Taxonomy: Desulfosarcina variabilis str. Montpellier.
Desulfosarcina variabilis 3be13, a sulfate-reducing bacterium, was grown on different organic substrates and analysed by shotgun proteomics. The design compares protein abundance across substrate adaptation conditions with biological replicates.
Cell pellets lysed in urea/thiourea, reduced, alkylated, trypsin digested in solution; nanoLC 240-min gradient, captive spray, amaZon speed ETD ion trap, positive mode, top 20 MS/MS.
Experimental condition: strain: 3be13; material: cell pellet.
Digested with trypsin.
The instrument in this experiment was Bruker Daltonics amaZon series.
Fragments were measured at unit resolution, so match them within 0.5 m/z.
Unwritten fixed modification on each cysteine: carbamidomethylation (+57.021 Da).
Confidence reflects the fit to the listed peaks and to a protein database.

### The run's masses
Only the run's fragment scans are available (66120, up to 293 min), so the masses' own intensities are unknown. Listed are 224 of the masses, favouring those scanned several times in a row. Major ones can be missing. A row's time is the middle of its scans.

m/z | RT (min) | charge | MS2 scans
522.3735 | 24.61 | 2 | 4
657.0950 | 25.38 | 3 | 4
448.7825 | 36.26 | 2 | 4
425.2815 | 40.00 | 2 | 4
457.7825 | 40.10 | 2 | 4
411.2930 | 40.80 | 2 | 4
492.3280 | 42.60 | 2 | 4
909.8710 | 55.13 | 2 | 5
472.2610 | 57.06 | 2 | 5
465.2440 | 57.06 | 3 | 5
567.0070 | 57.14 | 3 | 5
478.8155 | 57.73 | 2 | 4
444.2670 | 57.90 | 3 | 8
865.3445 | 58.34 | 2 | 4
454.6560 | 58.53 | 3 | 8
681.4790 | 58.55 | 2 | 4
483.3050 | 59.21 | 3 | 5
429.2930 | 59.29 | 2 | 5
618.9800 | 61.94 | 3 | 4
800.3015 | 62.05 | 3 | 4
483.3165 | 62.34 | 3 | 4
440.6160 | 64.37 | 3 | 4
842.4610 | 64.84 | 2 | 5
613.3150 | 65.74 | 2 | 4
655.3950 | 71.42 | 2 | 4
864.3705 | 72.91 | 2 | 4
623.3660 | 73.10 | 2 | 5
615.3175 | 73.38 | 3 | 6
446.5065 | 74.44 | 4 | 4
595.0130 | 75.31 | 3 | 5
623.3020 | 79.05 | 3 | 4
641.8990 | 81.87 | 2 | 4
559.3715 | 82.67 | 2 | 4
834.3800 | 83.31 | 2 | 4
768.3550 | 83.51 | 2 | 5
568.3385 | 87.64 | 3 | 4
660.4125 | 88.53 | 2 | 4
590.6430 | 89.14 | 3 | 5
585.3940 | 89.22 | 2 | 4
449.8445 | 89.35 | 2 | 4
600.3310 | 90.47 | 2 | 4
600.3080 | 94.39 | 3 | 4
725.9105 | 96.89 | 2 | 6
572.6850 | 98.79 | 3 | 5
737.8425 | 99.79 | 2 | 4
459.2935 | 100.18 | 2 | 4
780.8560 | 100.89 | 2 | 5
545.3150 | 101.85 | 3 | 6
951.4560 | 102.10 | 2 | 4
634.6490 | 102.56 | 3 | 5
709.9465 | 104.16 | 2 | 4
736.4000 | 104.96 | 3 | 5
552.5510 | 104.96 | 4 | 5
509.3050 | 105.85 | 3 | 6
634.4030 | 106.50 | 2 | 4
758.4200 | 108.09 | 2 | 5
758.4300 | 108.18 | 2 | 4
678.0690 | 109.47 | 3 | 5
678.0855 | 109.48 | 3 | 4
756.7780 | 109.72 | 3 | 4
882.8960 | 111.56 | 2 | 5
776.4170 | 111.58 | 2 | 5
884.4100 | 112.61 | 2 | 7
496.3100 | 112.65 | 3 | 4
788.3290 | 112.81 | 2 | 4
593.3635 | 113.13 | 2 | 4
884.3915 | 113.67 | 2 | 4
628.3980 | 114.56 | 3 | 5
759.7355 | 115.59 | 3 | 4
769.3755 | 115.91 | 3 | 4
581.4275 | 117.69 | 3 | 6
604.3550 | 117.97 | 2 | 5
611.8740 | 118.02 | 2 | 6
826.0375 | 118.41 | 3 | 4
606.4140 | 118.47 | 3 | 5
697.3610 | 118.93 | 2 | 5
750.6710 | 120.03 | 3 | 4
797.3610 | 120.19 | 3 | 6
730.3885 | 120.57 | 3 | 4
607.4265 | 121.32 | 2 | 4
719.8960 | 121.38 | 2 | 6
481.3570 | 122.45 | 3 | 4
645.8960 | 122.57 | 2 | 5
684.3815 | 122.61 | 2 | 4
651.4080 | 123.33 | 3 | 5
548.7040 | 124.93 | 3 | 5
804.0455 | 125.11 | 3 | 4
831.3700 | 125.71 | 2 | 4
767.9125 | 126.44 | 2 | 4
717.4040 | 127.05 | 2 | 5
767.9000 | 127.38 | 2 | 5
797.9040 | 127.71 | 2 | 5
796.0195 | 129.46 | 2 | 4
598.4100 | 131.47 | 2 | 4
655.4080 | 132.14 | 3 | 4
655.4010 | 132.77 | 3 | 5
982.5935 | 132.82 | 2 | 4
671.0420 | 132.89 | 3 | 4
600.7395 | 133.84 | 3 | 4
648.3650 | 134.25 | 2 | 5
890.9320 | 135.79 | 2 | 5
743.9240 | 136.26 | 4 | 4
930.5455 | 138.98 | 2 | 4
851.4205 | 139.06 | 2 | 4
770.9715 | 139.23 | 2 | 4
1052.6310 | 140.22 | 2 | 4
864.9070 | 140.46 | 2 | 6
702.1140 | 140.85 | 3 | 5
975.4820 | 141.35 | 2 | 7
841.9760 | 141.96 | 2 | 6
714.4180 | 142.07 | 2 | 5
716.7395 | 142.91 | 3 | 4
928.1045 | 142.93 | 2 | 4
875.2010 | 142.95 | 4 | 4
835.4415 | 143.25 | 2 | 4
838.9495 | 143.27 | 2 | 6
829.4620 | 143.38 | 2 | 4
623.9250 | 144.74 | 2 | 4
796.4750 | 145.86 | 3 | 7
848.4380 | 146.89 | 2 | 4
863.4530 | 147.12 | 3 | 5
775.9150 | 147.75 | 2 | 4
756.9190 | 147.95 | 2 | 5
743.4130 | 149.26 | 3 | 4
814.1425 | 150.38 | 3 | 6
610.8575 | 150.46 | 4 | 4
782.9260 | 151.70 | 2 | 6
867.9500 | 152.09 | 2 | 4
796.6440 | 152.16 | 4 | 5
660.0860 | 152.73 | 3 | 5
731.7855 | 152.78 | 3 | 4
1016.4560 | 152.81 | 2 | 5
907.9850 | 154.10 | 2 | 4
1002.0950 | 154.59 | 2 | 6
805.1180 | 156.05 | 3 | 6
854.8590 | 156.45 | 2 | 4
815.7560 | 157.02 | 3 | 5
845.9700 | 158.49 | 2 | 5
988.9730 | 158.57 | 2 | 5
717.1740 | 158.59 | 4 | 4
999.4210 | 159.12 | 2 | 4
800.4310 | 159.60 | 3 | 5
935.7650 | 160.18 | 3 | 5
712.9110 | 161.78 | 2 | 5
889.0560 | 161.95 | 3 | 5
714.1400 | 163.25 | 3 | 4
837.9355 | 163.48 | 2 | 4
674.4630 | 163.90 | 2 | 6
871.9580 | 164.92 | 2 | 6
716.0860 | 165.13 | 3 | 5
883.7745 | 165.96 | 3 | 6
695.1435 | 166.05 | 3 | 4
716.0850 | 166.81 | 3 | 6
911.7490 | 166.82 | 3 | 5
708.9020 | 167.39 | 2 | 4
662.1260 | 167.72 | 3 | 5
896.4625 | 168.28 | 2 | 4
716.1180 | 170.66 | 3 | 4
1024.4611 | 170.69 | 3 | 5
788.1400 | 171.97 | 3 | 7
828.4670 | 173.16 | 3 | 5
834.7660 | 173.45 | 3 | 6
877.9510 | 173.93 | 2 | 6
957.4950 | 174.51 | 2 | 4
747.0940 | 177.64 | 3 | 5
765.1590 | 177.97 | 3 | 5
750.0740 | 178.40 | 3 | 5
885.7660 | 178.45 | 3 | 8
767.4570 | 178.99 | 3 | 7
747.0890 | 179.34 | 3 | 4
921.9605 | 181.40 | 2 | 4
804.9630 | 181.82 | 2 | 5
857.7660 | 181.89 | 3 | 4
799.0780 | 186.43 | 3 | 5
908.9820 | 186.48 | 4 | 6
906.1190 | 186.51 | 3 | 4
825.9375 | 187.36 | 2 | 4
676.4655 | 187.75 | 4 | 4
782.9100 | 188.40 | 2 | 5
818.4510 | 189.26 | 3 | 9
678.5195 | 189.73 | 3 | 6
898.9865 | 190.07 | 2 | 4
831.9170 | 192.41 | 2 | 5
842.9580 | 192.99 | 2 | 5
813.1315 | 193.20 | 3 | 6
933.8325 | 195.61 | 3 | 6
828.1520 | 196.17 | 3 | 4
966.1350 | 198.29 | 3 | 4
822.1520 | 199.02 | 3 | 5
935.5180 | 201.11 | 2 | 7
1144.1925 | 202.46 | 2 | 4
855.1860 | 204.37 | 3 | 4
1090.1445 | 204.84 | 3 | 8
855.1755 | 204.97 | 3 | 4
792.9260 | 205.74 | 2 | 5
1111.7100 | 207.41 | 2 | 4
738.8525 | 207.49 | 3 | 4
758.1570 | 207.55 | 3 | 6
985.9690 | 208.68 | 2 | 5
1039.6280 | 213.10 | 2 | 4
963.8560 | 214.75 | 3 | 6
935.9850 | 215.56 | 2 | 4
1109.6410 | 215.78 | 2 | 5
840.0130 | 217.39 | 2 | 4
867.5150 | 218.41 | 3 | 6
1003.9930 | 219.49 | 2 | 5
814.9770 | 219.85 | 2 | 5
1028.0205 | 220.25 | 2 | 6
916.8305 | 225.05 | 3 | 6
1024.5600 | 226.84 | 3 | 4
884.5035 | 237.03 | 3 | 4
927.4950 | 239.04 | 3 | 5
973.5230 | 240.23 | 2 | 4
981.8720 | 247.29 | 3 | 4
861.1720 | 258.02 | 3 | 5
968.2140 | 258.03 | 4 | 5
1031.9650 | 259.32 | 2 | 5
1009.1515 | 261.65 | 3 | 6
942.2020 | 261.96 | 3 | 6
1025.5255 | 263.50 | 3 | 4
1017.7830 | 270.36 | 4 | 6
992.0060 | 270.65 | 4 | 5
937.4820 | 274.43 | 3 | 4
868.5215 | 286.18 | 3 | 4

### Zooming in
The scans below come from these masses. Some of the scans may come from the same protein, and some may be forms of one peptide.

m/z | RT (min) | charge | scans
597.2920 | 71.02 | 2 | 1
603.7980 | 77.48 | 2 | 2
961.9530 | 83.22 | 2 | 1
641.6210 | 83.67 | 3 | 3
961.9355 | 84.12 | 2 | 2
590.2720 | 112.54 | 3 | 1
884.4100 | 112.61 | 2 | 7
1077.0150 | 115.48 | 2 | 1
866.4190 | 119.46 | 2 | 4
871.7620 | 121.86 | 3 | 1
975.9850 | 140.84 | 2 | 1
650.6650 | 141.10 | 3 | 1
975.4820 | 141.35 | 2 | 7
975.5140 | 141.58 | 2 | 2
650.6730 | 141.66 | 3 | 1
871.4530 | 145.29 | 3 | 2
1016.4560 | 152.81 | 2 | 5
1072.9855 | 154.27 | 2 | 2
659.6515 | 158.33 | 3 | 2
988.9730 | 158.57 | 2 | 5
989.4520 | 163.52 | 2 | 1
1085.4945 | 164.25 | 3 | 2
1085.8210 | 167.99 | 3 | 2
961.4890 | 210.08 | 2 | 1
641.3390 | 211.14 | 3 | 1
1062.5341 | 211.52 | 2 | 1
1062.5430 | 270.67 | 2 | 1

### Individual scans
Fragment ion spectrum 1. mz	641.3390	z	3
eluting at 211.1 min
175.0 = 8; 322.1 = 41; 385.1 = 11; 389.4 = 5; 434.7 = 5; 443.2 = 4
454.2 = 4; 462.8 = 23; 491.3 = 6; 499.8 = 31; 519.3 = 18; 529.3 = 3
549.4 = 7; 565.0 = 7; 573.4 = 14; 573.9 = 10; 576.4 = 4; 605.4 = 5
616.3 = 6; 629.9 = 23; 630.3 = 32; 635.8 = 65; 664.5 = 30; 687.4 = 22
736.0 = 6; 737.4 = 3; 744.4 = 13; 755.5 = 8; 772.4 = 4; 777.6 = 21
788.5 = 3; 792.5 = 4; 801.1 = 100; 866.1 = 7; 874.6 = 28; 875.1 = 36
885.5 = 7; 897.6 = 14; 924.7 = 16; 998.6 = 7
Fragment ions:
175.0  y_1
322.1  y_2
389.4  y_6++
443.2  b_8++
462.8  y_7++
499.8  b_9++
519.3  y_8++
549.4  y_4
573.4  b_10++
630.3  b_11++
664.5  y_5
687.4  b_12++
744.4  b_13++ or a_7
755.5  b_7-NH3
772.4  b_7
777.6  y_6
801.1  b_14++
874.6  b_15++
885.5  b_8
924.7  y_7
998.6  b_9
Rank 1: DKEGQDVLIFIDNIFR, almost certain, 99%

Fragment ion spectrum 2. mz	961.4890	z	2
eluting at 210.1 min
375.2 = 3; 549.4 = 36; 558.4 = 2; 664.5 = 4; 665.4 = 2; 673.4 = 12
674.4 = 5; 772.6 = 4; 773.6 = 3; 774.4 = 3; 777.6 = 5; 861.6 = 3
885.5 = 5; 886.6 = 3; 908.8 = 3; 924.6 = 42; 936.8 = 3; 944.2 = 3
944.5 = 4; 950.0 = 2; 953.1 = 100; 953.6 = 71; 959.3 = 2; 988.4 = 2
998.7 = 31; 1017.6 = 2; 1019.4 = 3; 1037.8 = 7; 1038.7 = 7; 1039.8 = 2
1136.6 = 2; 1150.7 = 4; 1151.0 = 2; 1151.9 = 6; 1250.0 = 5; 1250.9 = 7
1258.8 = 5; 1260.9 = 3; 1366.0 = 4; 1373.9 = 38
The same neutral mass as scan 1, in a different charge state. The peaks in common include scan 1's b_7, b_8, b_9, y_4, y_5, y_6 and y_7.
Fragment ions:
549.4  y_4
558.4  b_5
664.5  y_5
673.4  b_6
674.4  b_6 iso1
772.6  b_7
777.6  y_6
885.5  b_8
886.6  b_8 iso1
924.6  y_7
998.7  b_9
1037.8  y_8
1150.7  y_9
1250.0  y_10
1258.8  b_11
1373.9  b_12
Rank 1: DKEGQDVLIFIDNIFR, almost certain, 99%

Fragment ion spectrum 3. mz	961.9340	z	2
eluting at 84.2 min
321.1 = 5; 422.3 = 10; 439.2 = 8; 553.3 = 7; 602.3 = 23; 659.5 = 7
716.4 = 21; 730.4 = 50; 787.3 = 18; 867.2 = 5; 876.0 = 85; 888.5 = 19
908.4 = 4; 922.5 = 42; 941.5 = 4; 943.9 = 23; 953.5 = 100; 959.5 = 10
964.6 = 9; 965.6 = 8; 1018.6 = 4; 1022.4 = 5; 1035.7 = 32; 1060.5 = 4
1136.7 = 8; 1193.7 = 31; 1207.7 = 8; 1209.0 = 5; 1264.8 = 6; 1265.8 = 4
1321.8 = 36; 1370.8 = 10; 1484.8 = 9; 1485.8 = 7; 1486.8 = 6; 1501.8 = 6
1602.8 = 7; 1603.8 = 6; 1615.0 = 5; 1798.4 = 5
Fragment ions:
422.3  y_4
439.2  b_4
553.3  y_5
602.3  b_5
659.5  b_6
716.4  y_6
730.4  b_7
787.3  b_8
867.2  y_16-H2O++
876.0  y_16++
888.5  b_9
941.5  b_10-H2O
959.5  b_10
964.6  y_8
1018.6  y_9-NH3
1035.7  y_9
1060.5  b_11
1136.7  y_10
1193.7  y_11
1207.7  b_12
1264.8  y_12
1265.8  y_12 iso1
1321.8  y_13
1370.8  b_13
1484.8  y_14
1485.8  y_14 iso1
1501.8  b_14
1602.8  b_15
1603.8  b_15 iso1
Rank 1: ATHEYGAGTATFYMTSSK, almost certain, 99%

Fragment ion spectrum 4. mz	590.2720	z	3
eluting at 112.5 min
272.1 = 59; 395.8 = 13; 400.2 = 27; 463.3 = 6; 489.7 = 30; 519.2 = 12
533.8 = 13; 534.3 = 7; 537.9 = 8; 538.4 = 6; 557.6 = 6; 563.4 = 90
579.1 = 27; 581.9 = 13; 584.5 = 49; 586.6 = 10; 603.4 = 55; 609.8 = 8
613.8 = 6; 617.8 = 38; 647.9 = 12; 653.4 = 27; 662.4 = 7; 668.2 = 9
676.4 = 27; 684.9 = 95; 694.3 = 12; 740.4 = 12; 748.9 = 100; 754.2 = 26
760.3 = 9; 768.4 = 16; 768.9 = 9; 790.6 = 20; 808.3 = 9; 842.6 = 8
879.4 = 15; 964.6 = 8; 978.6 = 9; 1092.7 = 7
Fragment ions:
272.1  y_2
395.8  b_8-H2O++ or y_6++
400.2  y_3
463.3  b_4
489.7  b_10++
534.3  b_5
537.9  y_10++ or b_11-H2O++
563.4  y_4
603.4  b_12++
617.8  y_11++
653.4  y_12++
676.4  y_5
684.9  b_13++
694.3  b_6
748.9  b_14++
768.4  y_14++
790.6  y_6
808.3  b_8
879.4  b_9
978.6  b_10
1092.7  b_11
Rank 1: TMMVACGGAVNIYQPR via the M+1 peak, highly likely, 90%

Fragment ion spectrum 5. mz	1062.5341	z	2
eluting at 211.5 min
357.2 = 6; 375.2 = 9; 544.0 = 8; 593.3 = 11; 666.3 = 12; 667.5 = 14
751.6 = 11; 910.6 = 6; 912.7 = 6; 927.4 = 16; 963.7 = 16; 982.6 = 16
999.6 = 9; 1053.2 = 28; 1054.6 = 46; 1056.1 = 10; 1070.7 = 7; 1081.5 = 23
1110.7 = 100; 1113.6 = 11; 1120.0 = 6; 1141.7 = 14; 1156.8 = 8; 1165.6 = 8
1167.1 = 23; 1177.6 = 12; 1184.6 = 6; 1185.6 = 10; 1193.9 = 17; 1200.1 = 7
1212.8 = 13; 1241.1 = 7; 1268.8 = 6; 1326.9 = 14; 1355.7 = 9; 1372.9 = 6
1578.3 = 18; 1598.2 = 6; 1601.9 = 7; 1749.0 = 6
Fragment ions:
357.2  y_3-H2O
375.2  y_3
593.3  y_5
751.6  y_7
982.6  y_9
1053.2  p-H2O++
1070.7  b_11
1113.6  a_12
1141.7  b_12
1184.6  y_11
1212.8  b_13
1355.7  y_14
1372.9  b_14
1601.9  b_17
1749.0  b_18
Rank 1: EVDVLIVGGGMAACGTAFEVK via the M+1 peak, almost certain, 99%

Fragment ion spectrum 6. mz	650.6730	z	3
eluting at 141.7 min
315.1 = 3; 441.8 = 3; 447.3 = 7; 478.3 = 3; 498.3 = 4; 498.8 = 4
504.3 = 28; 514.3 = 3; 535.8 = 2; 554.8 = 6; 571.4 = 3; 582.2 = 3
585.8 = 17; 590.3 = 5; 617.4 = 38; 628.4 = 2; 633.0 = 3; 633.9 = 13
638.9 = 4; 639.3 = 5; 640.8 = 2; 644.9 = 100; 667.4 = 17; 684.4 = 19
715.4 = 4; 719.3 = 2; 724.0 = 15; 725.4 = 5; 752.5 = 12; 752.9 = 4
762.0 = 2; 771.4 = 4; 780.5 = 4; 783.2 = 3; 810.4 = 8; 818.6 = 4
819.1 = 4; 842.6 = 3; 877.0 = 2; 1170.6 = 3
Fragment ions:
447.3  y_4
478.3  b_11++
498.3  y_9++
504.3  y_5
514.3  b_6
554.8  y_10++
571.4  b_7
585.8  b_13++
590.3  y_11++
617.4  y_6
633.9  y_12++
644.9  p-H2O+++
667.4  b_14++ or b_8-NH3
684.4  b_8
724.0  b_15++
752.5  b_16++
771.4  b_9
780.5  y_7
783.2  y_15++
818.6  y_16++
1170.6  b_13
Rank 1: SGAVAQGLSAINTYIGDNAK, almost certain, 99%

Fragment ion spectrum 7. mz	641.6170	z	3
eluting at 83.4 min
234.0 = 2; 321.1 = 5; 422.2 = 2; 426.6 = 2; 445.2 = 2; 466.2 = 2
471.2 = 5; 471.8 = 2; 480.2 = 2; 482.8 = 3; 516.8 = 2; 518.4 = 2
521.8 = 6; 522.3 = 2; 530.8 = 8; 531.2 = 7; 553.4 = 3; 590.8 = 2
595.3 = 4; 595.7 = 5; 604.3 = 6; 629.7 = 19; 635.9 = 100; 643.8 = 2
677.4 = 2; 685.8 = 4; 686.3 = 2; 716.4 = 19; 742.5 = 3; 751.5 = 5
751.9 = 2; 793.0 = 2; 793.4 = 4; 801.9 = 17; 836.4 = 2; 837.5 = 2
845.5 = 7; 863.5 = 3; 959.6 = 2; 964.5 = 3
The same neutral mass as scan 3, in a different charge state. Shared peaks include that scan's b_10, y_4, y_5, y_6 and y_8.
Fragment ions:
422.2  y_4
482.8  y_8++
521.8  b_11-H2O++
530.8  b_11++
553.4  y_5
595.3  b_12-H2O++
604.3  b_12++
635.9  p-H2O+++
685.8  b_13++
716.4  y_6
742.5  b_14-H2O++
751.5  b_14++
793.0  b_15-H2O++
801.9  b_15++
836.4  b_16-H2O++
863.5  y_7
959.6  b_10
964.5  y_8
Rank 1: ATHEYGAGTATFYMTSSK, almost certain, 99%

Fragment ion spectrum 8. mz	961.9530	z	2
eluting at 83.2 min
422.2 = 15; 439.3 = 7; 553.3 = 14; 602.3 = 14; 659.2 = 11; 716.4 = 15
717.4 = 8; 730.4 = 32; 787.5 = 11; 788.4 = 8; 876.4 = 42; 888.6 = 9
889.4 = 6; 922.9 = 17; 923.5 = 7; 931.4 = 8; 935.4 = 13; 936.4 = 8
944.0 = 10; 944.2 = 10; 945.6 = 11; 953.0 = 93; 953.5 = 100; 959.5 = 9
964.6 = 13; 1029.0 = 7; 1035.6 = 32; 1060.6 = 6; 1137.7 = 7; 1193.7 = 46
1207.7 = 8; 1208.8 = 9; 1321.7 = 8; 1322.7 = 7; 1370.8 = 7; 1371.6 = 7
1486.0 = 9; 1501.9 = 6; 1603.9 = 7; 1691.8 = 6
The same precursor as scan 3. Shared peaks include scan 3's b_14, y_4, y_5, y_6, y_8, y_9, y_11 and y_13.
Fragment ions:
422.2  y_4
439.3  b_4
553.3  y_5
602.3  b_5
659.2  b_6
716.4  y_6
717.4  y_6 iso1
730.4  b_7
787.5  b_8
888.6  b_9
953.0  p-H2O++
959.5  b_10
964.6  y_8
1035.6  y_9
1060.6  b_11
1193.7  y_11
1207.7  b_12
1321.7  y_13
1322.7  y_13 iso1
1370.8  b_13
1371.6  b_13 iso1
1501.9  b_14
Rank 1: ATHEYGAGTATFYMTSSK, almost certain, 99%

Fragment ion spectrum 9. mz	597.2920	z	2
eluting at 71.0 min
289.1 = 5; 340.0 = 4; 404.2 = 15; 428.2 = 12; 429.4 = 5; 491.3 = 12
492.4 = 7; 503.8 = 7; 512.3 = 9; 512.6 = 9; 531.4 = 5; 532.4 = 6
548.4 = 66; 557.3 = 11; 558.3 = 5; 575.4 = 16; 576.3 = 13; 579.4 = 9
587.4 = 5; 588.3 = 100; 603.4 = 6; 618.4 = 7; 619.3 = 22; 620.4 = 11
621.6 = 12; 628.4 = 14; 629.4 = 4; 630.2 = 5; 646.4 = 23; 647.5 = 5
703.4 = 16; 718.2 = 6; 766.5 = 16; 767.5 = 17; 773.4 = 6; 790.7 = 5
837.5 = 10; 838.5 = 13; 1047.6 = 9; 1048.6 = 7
Fragment ions:
404.2  y_4
428.2  b_5
491.3  y_5
512.3  y_11++
531.4  y_6-NH3
548.4  y_6
557.3  b_6-H2O
575.4  b_6
588.3  p-H2O++
618.4  a_7
619.3  y_7
620.4  y_7 iso1
628.4  b_7-H2O
646.4  b_7
647.5  b_7 iso1
703.4  b_8
766.5  y_8
837.5  y_9
1047.6  b_12
1048.6  b_12 iso1
Rank 1: GLGEAFAGSDAAK, almost certain, 99%

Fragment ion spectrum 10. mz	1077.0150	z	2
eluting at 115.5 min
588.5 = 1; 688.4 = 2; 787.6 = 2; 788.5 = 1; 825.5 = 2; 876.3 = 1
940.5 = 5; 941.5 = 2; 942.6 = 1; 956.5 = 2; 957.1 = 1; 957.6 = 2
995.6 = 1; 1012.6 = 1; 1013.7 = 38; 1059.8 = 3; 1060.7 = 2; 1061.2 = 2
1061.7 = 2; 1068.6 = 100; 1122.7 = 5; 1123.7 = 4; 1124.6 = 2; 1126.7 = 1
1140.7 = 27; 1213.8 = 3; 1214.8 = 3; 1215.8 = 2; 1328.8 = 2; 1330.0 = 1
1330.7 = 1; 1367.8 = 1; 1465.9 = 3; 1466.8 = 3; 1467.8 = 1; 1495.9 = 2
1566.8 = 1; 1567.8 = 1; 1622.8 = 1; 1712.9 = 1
Fragment ions:
588.5  y_4
688.4  b_6
787.6  y_6
788.5  y_6 iso1
940.5  b_8
941.5  b_8 iso1
1013.7  y_8
1122.7  b_10-H2O
1123.7  b_10-H2O iso1
1140.7  b_10
1213.8  y_10
1214.8  y_10 iso1
1465.9  y_12
1466.8  a_13
1712.9  b_15
Rank 1: EICEGVHDSIPEQAFYMK, almost certain, 99%

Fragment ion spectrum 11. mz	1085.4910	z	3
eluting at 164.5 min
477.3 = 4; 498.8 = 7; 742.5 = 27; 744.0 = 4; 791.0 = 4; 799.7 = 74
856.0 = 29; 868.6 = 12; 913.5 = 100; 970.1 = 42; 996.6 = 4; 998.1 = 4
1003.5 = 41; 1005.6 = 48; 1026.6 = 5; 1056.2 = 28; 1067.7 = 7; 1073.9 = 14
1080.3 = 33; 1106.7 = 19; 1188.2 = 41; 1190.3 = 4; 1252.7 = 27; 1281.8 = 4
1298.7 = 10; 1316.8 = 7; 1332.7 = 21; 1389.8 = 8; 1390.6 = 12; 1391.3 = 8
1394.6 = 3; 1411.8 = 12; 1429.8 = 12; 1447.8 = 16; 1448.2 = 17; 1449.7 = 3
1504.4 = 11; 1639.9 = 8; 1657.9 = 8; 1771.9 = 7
Fragment ions:
477.3  b_4
498.8  y_8++
742.5  y_12++
799.7  y_13++
856.0  y_14++
868.6  y_7
913.5  y_15++
970.1  y_16++
1005.6  y_17++
1056.2  y_18++
1073.9  b_18++
1106.7  y_19++
1188.2  y_20++
1252.7  y_21++
1298.7  b_11-H2O
1316.8  b_11
1332.7  y_22++
1389.8  y_23++
1429.8  b_12
1639.9  b_14-H2O
1657.9  b_14
1771.9  b_15
Rank 1: TFLDNCEYTTAIDINPNYIKPNGMMYR, almost certain, 99%

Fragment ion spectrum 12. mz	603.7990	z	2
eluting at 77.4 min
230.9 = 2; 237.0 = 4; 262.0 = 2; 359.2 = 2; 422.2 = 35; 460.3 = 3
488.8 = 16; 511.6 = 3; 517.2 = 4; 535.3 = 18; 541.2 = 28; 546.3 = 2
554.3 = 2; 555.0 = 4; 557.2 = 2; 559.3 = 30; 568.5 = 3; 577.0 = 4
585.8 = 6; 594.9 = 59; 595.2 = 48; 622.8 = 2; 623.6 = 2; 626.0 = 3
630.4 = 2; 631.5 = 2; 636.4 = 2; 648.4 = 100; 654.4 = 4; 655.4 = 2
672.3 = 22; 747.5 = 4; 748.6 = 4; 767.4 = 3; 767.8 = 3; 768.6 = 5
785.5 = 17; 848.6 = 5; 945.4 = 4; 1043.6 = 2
Fragment ions:
359.2  b_3
422.2  y_3
460.3  b_4
488.8  y_8++
517.2  y_4-H2O
535.3  y_4
541.2  b_5-H2O
546.3  y_9++
559.3  b_5
594.9  p-H2O++
630.4  y_5-H2O
648.4  y_5
654.4  b_6-H2O
672.3  b_6
747.5  y_6
785.5  b_7
848.6  y_7
945.4  b_8
1043.6  b_9-NH3
Rank 1: DDQTVLLCDK, almost certain, 99%

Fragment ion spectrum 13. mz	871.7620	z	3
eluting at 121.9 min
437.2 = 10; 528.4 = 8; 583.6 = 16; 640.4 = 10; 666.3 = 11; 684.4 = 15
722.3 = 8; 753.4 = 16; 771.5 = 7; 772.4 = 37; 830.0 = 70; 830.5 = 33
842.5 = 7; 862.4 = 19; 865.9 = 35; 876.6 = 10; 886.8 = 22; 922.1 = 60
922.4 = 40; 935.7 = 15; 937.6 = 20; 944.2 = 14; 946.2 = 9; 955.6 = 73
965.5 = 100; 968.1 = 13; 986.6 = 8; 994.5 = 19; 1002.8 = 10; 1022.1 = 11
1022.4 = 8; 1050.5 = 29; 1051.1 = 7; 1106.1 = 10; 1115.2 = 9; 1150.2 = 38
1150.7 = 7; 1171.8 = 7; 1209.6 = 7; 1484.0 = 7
Relative to scan 6, this peptide measures about 663.27 Da heavier. Recurring here: scan 6's b_8 and b_9. Shifted by that mass, divided by the ion's charge: that scan's y_9++ to 830.0 (y_14++ here), y_10++ to 886.8 (y_15++ here), y_11++ to 922.1 (y_16++ here), y_12++ to 965.5 (y_17++ here), y_16++ to 1150.2 (y_21++ here).
Fragment ions:
437.2  y_3
640.4  y_11++
666.3  b_8-H2O
684.4  b_8
722.3  y_12++
771.5  b_9
772.4  y_13++
830.0  y_14++
842.5  b_10
862.4  y_7-H2O
865.9  p-H2O+++
886.8  y_15++
922.1  y_16++
937.6  b_11-H2O
955.6  b_11
965.5  y_17++
994.5  y_8
1022.1  y_18++
1050.5  y_19++
1150.2  y_21++
1171.8  b_13
Rank 1: SGAVAQGLSAIN[+0.9840]TYIGDNAKEDYVR, highly likely, 95%

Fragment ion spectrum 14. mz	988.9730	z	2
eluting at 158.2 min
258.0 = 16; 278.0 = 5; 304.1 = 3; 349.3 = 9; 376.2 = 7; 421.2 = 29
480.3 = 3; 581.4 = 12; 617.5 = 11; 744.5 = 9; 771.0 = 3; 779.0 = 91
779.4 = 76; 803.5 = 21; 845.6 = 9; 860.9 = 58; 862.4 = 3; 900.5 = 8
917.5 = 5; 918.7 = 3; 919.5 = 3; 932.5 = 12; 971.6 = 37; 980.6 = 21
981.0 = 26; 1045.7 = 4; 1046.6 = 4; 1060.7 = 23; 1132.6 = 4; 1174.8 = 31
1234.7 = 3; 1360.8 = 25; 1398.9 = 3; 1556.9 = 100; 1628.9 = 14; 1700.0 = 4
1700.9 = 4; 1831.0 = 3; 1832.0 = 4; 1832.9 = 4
Fragment ions:
258.0  b_2
349.3  y_3
421.2  b_3
480.3  y_4
581.4  y_5
617.5  b_5
744.5  y_6
779.0  y_14++
803.5  b_6
845.6  y_7
900.5  b_7-NH3
917.5  b_7
932.5  y_8
971.6  b_8-NH3 or y_9-H2O
1045.7  b_9
1060.7  y_10
1132.6  b_10
1174.8  y_11
1360.8  y_12
1556.9  y_14
1628.9  b_14
1700.0  b_15
1700.9  b_15 iso1
1831.0  b_16
1832.0  b_16 iso1
Rank 1: AWYPVWNAGSTYTMAMK, almost certain, 99%

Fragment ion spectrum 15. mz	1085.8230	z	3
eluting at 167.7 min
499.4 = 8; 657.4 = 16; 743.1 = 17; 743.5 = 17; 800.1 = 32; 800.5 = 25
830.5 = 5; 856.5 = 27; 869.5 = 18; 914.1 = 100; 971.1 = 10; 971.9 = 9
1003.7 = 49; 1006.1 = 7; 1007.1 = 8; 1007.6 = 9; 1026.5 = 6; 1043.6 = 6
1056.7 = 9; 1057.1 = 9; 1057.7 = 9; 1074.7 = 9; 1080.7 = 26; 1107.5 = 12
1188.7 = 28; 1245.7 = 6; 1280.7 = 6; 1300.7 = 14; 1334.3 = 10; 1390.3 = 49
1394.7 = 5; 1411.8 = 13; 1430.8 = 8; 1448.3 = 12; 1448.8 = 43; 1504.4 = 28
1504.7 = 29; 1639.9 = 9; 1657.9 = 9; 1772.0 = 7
Compared with scan 11, the neutral mass is about 1.00 Da heavier. The peaks in common include that scan's b_14, b_15, y_13++, y_14++, y_20++ and y_23++.
Fragment ions:
499.4  y_8++
657.4  y_5
743.1  y_12++
800.1  y_13++
856.5  y_14++
869.5  y_7
914.1  y_15++
1006.1  y_17++
1026.5  b_8-NH3
1043.6  b_8
1056.7  y_18++
1107.5  y_19++
1188.7  y_20++
1245.7  b_10
1390.3  y_23++
1504.7  y_25++
1657.9  b_14
1772.0  b_15
Rank 1: TFLDNCEYTTAIDINPNYIKPN[+0.9840]GMMYR, highly likely, 95%

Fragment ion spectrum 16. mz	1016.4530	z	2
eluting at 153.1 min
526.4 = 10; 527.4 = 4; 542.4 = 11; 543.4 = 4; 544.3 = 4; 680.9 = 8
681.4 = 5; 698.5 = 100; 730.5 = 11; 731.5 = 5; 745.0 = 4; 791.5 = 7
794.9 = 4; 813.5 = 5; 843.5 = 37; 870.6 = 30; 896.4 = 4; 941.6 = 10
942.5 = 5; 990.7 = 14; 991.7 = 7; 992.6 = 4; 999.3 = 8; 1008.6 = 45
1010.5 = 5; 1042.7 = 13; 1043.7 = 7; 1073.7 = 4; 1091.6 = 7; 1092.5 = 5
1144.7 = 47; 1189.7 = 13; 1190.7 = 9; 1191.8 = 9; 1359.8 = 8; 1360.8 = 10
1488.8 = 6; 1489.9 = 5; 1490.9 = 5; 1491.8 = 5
Fragment ions:
526.4  b_5-H2O
542.4  y_6
543.4  y_6 iso1
681.4  y_8-NH3
698.5  y_8
730.5  b_7
731.5  b_7 iso1
745.0  y_16++
813.5  y_9
843.5  b_8
870.6  y_10
941.6  y_11
942.5  y_11 iso1
990.7  b_9
991.7  b_9 iso1
1042.7  y_12
1043.7  y_12 iso1
1073.7  b_10-H2O
1091.6  b_10
1092.5  b_10 iso1
1144.7  b_11-H2O
1189.7  y_13
1190.7  y_13 iso1
1359.8  y_15
1488.8  y_16
1489.9  y_16 iso1
1490.9  b_15
1491.8  b_15 iso1
Rank 1: [-17.0265]-QMTTVEGLFTAGDGVGGSGHK, almost certain, 99%

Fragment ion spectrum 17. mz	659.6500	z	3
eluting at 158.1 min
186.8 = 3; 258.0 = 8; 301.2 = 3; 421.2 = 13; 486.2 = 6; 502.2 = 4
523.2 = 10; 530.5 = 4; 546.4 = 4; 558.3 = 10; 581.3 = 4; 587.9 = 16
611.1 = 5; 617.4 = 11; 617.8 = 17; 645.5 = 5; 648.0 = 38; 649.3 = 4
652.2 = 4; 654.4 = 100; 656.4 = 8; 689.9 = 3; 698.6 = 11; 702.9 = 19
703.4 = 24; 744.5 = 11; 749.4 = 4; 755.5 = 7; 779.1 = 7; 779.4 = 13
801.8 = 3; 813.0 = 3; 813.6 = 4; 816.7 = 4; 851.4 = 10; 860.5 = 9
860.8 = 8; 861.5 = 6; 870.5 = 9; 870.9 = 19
The same neutral mass as scan 14, at another charge and at about the same time. The peaks in common include scan 14's b_2, b_3, y_5, y_6 and y_14++.
Fragment ions:
258.0  b_2
421.2  b_3
523.2  b_9++
581.3  y_5
587.9  y_11++
617.4  b_5 or b_11++
689.9  b_12-H2O++
698.6  b_12++
744.5  y_6
749.4  b_13++
779.1  y_14++
851.4  y_15-H2O++
860.5  y_15++
Rank 1: AWYPVWNAGSTYTMAMK, highly likely, 90%

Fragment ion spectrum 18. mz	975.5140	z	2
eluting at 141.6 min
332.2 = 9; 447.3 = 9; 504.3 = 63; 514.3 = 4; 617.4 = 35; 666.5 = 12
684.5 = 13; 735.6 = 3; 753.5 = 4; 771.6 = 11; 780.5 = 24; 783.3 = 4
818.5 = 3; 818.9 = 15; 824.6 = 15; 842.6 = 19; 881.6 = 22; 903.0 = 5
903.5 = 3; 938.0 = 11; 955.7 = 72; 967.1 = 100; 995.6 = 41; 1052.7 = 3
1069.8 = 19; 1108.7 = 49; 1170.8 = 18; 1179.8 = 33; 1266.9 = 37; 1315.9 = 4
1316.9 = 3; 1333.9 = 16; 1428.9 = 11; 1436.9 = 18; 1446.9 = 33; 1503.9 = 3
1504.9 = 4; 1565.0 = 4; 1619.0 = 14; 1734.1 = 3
The same neutral mass as scan 6, at another charge and at about the same time. The peaks in common include that scan's b_9, b_13, y_4, y_5, y_6, y_7, y_15++ and y_16++.
Fragment ions:
332.2  y_3
447.3  y_4
504.3  y_5
514.3  b_6
617.4  y_6
666.5  b_8-H2O
684.5  b_8
753.5  b_9-H2O
771.6  b_9
780.5  y_7
783.3  y_15++
818.5  y_16++
824.6  b_10-H2O
842.6  b_10
881.6  y_8
903.5  y_18++
955.7  b_11
995.6  y_9
1052.7  b_12-NH3
1069.8  b_12
1108.7  y_10
1170.8  b_13
1179.8  y_11
1266.9  y_12
1315.9  b_14-H2O
1333.9  b_14
1428.9  b_15-H2O
1436.9  y_14
1446.9  b_15
1503.9  b_16
1565.0  y_15
1619.0  b_17
Rank 1: SGAVAQGLSAINTYIGDNAK, almost certain, 99%

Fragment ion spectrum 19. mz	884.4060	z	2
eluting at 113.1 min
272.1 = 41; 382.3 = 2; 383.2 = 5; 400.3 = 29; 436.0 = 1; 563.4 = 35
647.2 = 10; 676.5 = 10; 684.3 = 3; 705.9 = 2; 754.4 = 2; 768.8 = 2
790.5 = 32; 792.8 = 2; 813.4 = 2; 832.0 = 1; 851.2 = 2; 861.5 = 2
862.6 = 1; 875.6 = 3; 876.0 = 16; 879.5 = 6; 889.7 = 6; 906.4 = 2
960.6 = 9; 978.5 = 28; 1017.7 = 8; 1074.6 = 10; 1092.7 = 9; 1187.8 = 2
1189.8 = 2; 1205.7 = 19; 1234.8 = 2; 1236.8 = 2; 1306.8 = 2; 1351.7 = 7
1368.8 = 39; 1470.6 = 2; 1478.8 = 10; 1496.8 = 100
Fragment ions:
272.1  y_2
382.3  y_3-H2O
383.2  y_3-NH3
400.3  y_3
563.4  y_4
676.5  y_5
768.8  y_14++
790.5  y_6
875.6  p-H2O++
879.5  b_9
889.7  y_7
960.6  y_8
978.5  b_10
1017.7  y_9
1074.6  y_10
1092.7  b_11
1205.7  b_12
1351.7  b_13-NH3
1368.8  b_13
1478.8  b_14-H2O
1496.8  b_14
Rank 1: TMMVACGGAVNIYQPR, almost certain, 99%

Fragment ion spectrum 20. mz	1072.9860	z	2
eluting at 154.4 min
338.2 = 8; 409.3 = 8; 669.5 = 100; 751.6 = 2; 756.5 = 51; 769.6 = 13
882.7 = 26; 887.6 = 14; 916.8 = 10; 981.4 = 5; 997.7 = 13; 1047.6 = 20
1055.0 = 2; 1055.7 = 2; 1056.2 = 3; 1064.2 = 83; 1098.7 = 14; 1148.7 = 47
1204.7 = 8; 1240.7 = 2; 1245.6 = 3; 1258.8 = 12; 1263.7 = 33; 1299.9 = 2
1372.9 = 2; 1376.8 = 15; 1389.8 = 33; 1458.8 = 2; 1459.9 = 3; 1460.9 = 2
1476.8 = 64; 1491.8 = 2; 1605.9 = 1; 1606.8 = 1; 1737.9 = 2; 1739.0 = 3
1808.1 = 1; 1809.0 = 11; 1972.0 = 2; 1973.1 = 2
Fragment ions:
338.2  y_2
409.3  y_3
669.5  y_5
751.6  b_8-H2O
756.5  y_6
769.6  b_8
882.7  b_9
887.6  y_7
916.8  y_16++
981.4  y_17++
997.7  b_10
1047.6  y_8
1064.2  p-H2O++
1098.7  b_11
1148.7  y_9
1240.7  b_12-H2O
1245.6  y_10-H2O
1258.8  b_12
1263.7  y_10
1376.8  y_11
1389.8  b_13
1458.8  b_14-H2O
1459.9  b_14-NH3
1460.9  b_14-NH3 iso1
1476.8  b_14
1808.1  b_17
Rank 1: AIEAGVDIIDTCMSPYAYR, almost certain, 99%

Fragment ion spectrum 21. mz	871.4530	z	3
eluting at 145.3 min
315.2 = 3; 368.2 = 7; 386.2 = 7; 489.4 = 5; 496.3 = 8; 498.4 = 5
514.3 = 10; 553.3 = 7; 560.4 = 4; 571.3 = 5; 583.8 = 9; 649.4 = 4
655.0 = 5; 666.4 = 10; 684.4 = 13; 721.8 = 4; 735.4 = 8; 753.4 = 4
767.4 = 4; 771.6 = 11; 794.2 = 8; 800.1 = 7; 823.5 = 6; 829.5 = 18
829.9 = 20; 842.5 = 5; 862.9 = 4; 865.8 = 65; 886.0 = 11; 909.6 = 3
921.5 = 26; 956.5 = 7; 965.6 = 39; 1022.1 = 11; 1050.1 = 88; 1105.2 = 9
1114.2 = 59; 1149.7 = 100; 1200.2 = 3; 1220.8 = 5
Against scan 13, this peptide measures about 0.93 Da lighter. Shared peaks include that scan's b_8, b_9, b_10, y_12++, y_19++ and y_21++.
Fragment ions:
315.2  b_4
368.2  b_5-H2O
386.2  b_5
496.3  b_6-H2O
514.3  b_6
571.3  b_7
583.8  y_10++
666.4  b_8-H2O
684.4  b_8
721.8  y_12++
753.4  b_9-H2O
771.6  b_9
800.1  y_22+++
829.5  y_14++
842.5  b_10
865.8  p-H2O+++
886.0  y_15++
921.5  y_16++
1050.1  y_19++
1105.2  y_20-H2O++
1114.2  y_20++
1149.7  y_21++
Rank 1: SGAVAQGLSAINTYIGDNAKEDYVR, highly likely, 90%

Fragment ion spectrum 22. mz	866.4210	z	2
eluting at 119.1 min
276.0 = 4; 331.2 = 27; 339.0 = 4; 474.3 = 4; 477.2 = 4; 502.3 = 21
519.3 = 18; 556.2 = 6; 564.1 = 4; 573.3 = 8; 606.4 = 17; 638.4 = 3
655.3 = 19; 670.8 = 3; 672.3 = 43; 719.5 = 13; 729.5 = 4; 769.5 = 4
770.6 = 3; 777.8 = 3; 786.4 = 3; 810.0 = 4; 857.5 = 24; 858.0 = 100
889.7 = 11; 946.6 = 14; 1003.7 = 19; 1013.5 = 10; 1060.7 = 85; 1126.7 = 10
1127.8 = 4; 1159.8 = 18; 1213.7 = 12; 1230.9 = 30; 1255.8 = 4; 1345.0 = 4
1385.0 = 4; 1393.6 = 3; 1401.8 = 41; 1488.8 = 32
Fragment ions:
331.2  y_3
474.3  a_4
502.3  b_4
519.3  y_5
556.2  b_5-NH3
573.3  b_5
606.4  y_6
655.3  b_6-NH3
672.3  b_6
719.5  y_7
729.5  b_7
769.5  b_8-NH3
786.4  b_8
857.5  p-H2O++
889.7  y_9
946.6  y_10
1003.7  y_11
1013.5  b_11
1060.7  y_12
1126.7  b_12
1127.8  b_12 iso1
1159.8  y_13
1213.7  b_13
1230.9  y_14
1401.8  b_15
1488.8  b_16
Rank 1: NCNIAVGGGGILSGMSPK, almost certain, 99%

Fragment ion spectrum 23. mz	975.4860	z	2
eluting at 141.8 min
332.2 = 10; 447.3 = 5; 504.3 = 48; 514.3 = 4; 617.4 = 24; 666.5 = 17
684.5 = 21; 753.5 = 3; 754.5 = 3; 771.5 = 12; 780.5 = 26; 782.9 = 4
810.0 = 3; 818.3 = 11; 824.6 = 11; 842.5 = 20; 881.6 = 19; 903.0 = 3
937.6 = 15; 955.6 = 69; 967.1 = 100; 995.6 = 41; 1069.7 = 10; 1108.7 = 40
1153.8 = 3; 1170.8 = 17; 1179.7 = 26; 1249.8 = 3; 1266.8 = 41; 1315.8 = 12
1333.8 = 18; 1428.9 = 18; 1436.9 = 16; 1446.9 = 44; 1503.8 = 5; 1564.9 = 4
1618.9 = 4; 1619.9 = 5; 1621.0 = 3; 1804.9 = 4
The same neutral mass as scan 6, in a different charge state and at about the same time. Shared peaks include that scan's b_8, b_9, b_13, y_4, y_5, y_6, y_7 and y_15++.
Fragment ions:
332.2  y_3
447.3  y_4
504.3  y_5
514.3  b_6
617.4  y_6
666.5  b_8-H2O
684.5  b_8
753.5  b_9-H2O
771.5  b_9
780.5  y_7
782.9  y_15++
824.6  b_10-H2O
842.5  b_10
881.6  y_8
937.6  b_11-H2O
955.6  b_11
995.6  y_9
1069.7  b_12
1108.7  y_10
1153.8  b_13-NH3
1170.8  b_13
1179.7  y_11
1249.8  y_12-NH3
1266.8  y_12
1315.8  b_14-H2O
1333.8  b_14
1428.9  b_15-H2O
1436.9  y_14
1446.9  b_15
1503.8  b_16
1564.9  y_15
Rank 1: SGAVAQGLSAINTYIGDNAK, almost certain, 99%

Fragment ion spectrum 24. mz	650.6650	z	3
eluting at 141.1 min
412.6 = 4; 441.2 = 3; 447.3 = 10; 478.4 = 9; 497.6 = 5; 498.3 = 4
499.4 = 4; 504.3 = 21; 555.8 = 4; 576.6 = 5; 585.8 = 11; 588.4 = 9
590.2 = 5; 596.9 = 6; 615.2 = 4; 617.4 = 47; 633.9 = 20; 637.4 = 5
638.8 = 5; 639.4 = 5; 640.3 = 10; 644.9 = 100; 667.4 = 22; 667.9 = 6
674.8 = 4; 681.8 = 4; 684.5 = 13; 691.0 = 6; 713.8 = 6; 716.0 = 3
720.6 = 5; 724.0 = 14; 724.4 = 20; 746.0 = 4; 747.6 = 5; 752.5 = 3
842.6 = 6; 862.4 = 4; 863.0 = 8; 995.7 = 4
The same neutral mass as scan 23, in a different charge state. Recurring here: that scan's b_8, b_10, y_4, y_5 and y_6.
Fragment ions:
447.3  y_4
478.4  b_11++
498.3  y_9++
504.3  y_5
585.8  b_13++
617.4  y_6
633.9  y_12++
644.9  p-H2O+++
667.4  b_14++ or b_8-NH3
684.5  b_8
724.0  b_15++
752.5  b_16++
842.6  b_10
Rank 1: SGAVAQGLSAINTYIGDNAK, highly likely, 90%

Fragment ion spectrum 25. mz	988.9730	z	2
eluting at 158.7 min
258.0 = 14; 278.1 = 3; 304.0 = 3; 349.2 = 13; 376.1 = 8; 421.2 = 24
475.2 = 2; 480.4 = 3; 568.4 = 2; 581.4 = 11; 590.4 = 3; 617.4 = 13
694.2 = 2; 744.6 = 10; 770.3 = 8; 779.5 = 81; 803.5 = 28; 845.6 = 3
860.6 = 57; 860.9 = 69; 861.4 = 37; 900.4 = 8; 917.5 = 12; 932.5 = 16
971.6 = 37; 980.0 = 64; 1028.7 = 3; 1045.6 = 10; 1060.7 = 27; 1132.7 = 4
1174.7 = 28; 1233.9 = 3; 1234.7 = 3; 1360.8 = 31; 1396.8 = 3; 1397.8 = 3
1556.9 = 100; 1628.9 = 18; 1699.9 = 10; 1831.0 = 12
The same precursor as scan 14. The peaks in common include scan 14's y_5, y_6, y_7, y_8, y_10, y_11, y_12 and y_14.
Fragment ions:
258.0  b_2
278.1  y_2
349.2  y_3
421.2  b_3
480.4  y_4
581.4  y_5
617.4  b_5
744.6  y_6
803.5  b_6
845.6  y_7
860.6  y_15++
900.4  b_7-NH3
917.5  b_7
932.5  y_8
971.6  b_8-NH3 or y_9-H2O
980.0  p-H2O++
1028.7  b_9-NH3
1045.6  b_9
1060.7  y_10
1132.7  b_10
1174.7  y_11
1233.9  b_11
1234.7  b_11 iso1
1360.8  y_12
1396.8  b_12
1397.8  b_12 iso1
1556.9  y_14
1628.9  b_14
1699.9  b_15
1831.0  b_16
Rank 1: AWYPVWNAGSTYTMAMK, almost certain, 99%

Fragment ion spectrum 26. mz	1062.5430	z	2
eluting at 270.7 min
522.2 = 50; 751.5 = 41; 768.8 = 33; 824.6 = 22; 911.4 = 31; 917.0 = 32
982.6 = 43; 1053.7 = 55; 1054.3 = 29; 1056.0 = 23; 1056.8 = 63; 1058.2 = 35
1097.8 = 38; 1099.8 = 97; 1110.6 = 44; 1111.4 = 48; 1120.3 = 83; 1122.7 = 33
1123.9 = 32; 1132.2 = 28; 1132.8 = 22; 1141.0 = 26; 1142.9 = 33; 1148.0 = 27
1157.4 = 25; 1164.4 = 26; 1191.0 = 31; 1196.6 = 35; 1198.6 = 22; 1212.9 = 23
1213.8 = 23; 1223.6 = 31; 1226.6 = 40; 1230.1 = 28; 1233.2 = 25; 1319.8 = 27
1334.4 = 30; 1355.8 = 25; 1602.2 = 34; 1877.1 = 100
Fragment ions:
522.2  y_4
751.5  y_7
768.8  b_7
911.4  y_8
982.6  y_9
1212.9  b_13
1355.8  y_14
Rank 1: EVDVLIVGGGMAACGTAFEVK via the M+1 peak, highly likely, 85%

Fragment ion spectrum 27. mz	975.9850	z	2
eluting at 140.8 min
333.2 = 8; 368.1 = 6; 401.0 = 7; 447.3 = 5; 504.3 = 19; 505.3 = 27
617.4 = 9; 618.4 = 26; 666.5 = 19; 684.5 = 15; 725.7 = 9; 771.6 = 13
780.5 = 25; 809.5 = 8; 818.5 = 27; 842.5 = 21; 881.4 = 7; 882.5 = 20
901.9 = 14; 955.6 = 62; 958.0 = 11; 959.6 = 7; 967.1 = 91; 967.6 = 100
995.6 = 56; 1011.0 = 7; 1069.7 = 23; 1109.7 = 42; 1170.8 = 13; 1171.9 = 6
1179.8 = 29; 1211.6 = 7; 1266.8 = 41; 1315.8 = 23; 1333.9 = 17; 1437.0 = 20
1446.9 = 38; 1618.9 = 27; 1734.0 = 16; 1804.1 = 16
Fragment ions:
368.1  b_5-H2O
447.3  y_4
504.3  y_5
617.4  y_6
666.5  b_8-H2O
684.5  b_8
771.6  b_9
780.5  y_7
809.5  y_16-H2O++
818.5  y_16++
842.5  b_10
881.4  y_8
955.6  b_11
995.6  y_9
1069.7  b_12
1170.8  b_13
1171.9  b_13 iso1
1179.8  y_11
1266.8  y_12
1315.8  b_14-H2O
1333.9  b_14
1437.0  y_14
1446.9  b_15
1618.9  b_17
1804.1  b_19
Rank 1: SGAVAQGLSAINTYIGDNAK via the M+1 peak, highly likely, 90%

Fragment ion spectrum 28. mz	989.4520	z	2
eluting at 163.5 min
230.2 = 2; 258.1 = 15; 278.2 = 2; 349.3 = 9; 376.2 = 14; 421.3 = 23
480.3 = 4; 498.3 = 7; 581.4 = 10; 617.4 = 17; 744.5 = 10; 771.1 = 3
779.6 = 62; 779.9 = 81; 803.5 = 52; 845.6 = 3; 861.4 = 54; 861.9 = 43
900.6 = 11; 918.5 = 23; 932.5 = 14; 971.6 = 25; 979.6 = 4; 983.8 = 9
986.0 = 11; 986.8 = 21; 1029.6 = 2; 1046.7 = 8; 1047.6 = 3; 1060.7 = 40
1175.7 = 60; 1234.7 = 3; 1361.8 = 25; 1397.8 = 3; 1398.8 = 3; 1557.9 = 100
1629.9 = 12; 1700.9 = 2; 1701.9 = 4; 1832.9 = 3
Relative to scan 14, this peptide measures about 0.96 Da heavier. The peaks in common include that scan's b_6, y_3, y_4, y_5, y_6, y_7, y_8 and y_10.
Fragment ions:
230.2  a_2
258.1  b_2
278.2  y_2
349.3  y_3
421.3  b_3
480.3  y_4
581.4  y_5
617.4  b_5
744.5  y_6
779.6  y_14++
803.5  b_6
845.6  y_7
900.6  b_7-H2O
918.5  b_7
932.5  y_8
971.6  b_8-H2O or y_9-H2O
1029.6  b_9-NH3
1046.7  b_9
1047.6  b_9 iso1
1060.7  y_10
1175.7  y_11
1234.7  b_11
1361.8  y_12
1397.8  b_12
1398.8  b_12 iso1
1557.9  y_14
1629.9  b_14
1700.9  b_15
Rank 1: AWYPVWN[+0.9840]AGSTYTMAMK, almost certain, 99%

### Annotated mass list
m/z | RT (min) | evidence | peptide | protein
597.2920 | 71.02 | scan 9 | GLGEAFAGSDAAK | aprA
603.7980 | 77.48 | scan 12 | DDQTVLLCDK | aprA
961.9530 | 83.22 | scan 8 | ATHEYGAGTATFYMTSSK | aprA
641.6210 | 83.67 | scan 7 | ATHEYGAGTATFYMTSSK | aprA
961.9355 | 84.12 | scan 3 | ATHEYGAGTATFYMTSSK | aprA
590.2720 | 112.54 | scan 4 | TMMVACGGAVNIYQPR via the M+1 peak | aprA
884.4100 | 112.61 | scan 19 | TMMVACGGAVNIYQPR | aprA
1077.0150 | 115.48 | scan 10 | EICEGVHDSIPEQAFYMK | atpD
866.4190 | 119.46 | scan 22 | NCNIAVGGGGILSGMSPK | Glutaconyl-CoA decarboxylase subunit alpha (A0A5K7Z4K8)
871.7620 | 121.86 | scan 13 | SGAVAQGLSAIN[+0.9840]TYIGDNAKEDYVR | aprA
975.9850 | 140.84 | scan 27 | SGAVAQGLSAINTYIGDNAK via the M+1 peak | aprA
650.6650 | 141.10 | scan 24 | SGAVAQGLSAINTYIGDNAK | aprA
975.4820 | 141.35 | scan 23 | SGAVAQGLSAINTYIGDNAK | aprA
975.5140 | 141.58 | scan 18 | SGAVAQGLSAINTYIGDNAK | aprA
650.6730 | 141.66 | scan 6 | SGAVAQGLSAINTYIGDNAK | aprA
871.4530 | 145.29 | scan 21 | SGAVAQGLSAINTYIGDNAKEDYVR | aprA
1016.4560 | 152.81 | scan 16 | [-17.0265]-QMTTVEGLFTAGDGVGGSGHK | aprA
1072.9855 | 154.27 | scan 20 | AIEAGVDIIDTCMSPYAYR | Pyruvate carboxylase (A0A5K7Z5M5)
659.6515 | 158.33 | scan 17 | AWYPVWNAGSTYTMAMK | aprA
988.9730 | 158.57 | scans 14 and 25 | AWYPVWNAGSTYTMAMK | aprA
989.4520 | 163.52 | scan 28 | AWYPVWN[+0.9840]AGSTYTMAMK | aprA
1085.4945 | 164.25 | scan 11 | TFLDNCEYTTAIDINPNYIKPNGMMYR | aprA
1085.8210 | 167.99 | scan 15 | TFLDNCEYTTAIDINPNYIKPN[+0.9840]GMMYR | aprA
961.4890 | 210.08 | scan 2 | DKEGQDVLIFIDNIFR | atpD
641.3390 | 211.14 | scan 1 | DKEGQDVLIFIDNIFR | atpD
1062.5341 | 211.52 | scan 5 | EVDVLIVGGGMAACGTAFEVK via the M+1 peak | aprA
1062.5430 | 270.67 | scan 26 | EVDVLIVGGGMAACGTAFEVK via the M+1 peak | aprA

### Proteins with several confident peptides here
- Scans 1, 2 and 10: 2 peptides of ATP synthase subunit beta (atpD, A0A5K7ZGR2, Desulfosarcina widdelii). These scans cover residues 240-255 and 438-455 of its 471 residues.
- Scans 3, 4, 5, 6, 7, 8, 9, 11, 12, 13, 14, 15, 16, 17, 18, 19, 21, 23, 24, 25, 26, 27 and 28: 10 peptides of AprA (aprA, A6YCU7, Desulfosarcina variabilis). These scans cover residues 23-43, 48-57, 63-87, 221-236, 245-261, 299-311, 445-465, 512-538 and 542-559 of its 612 residues.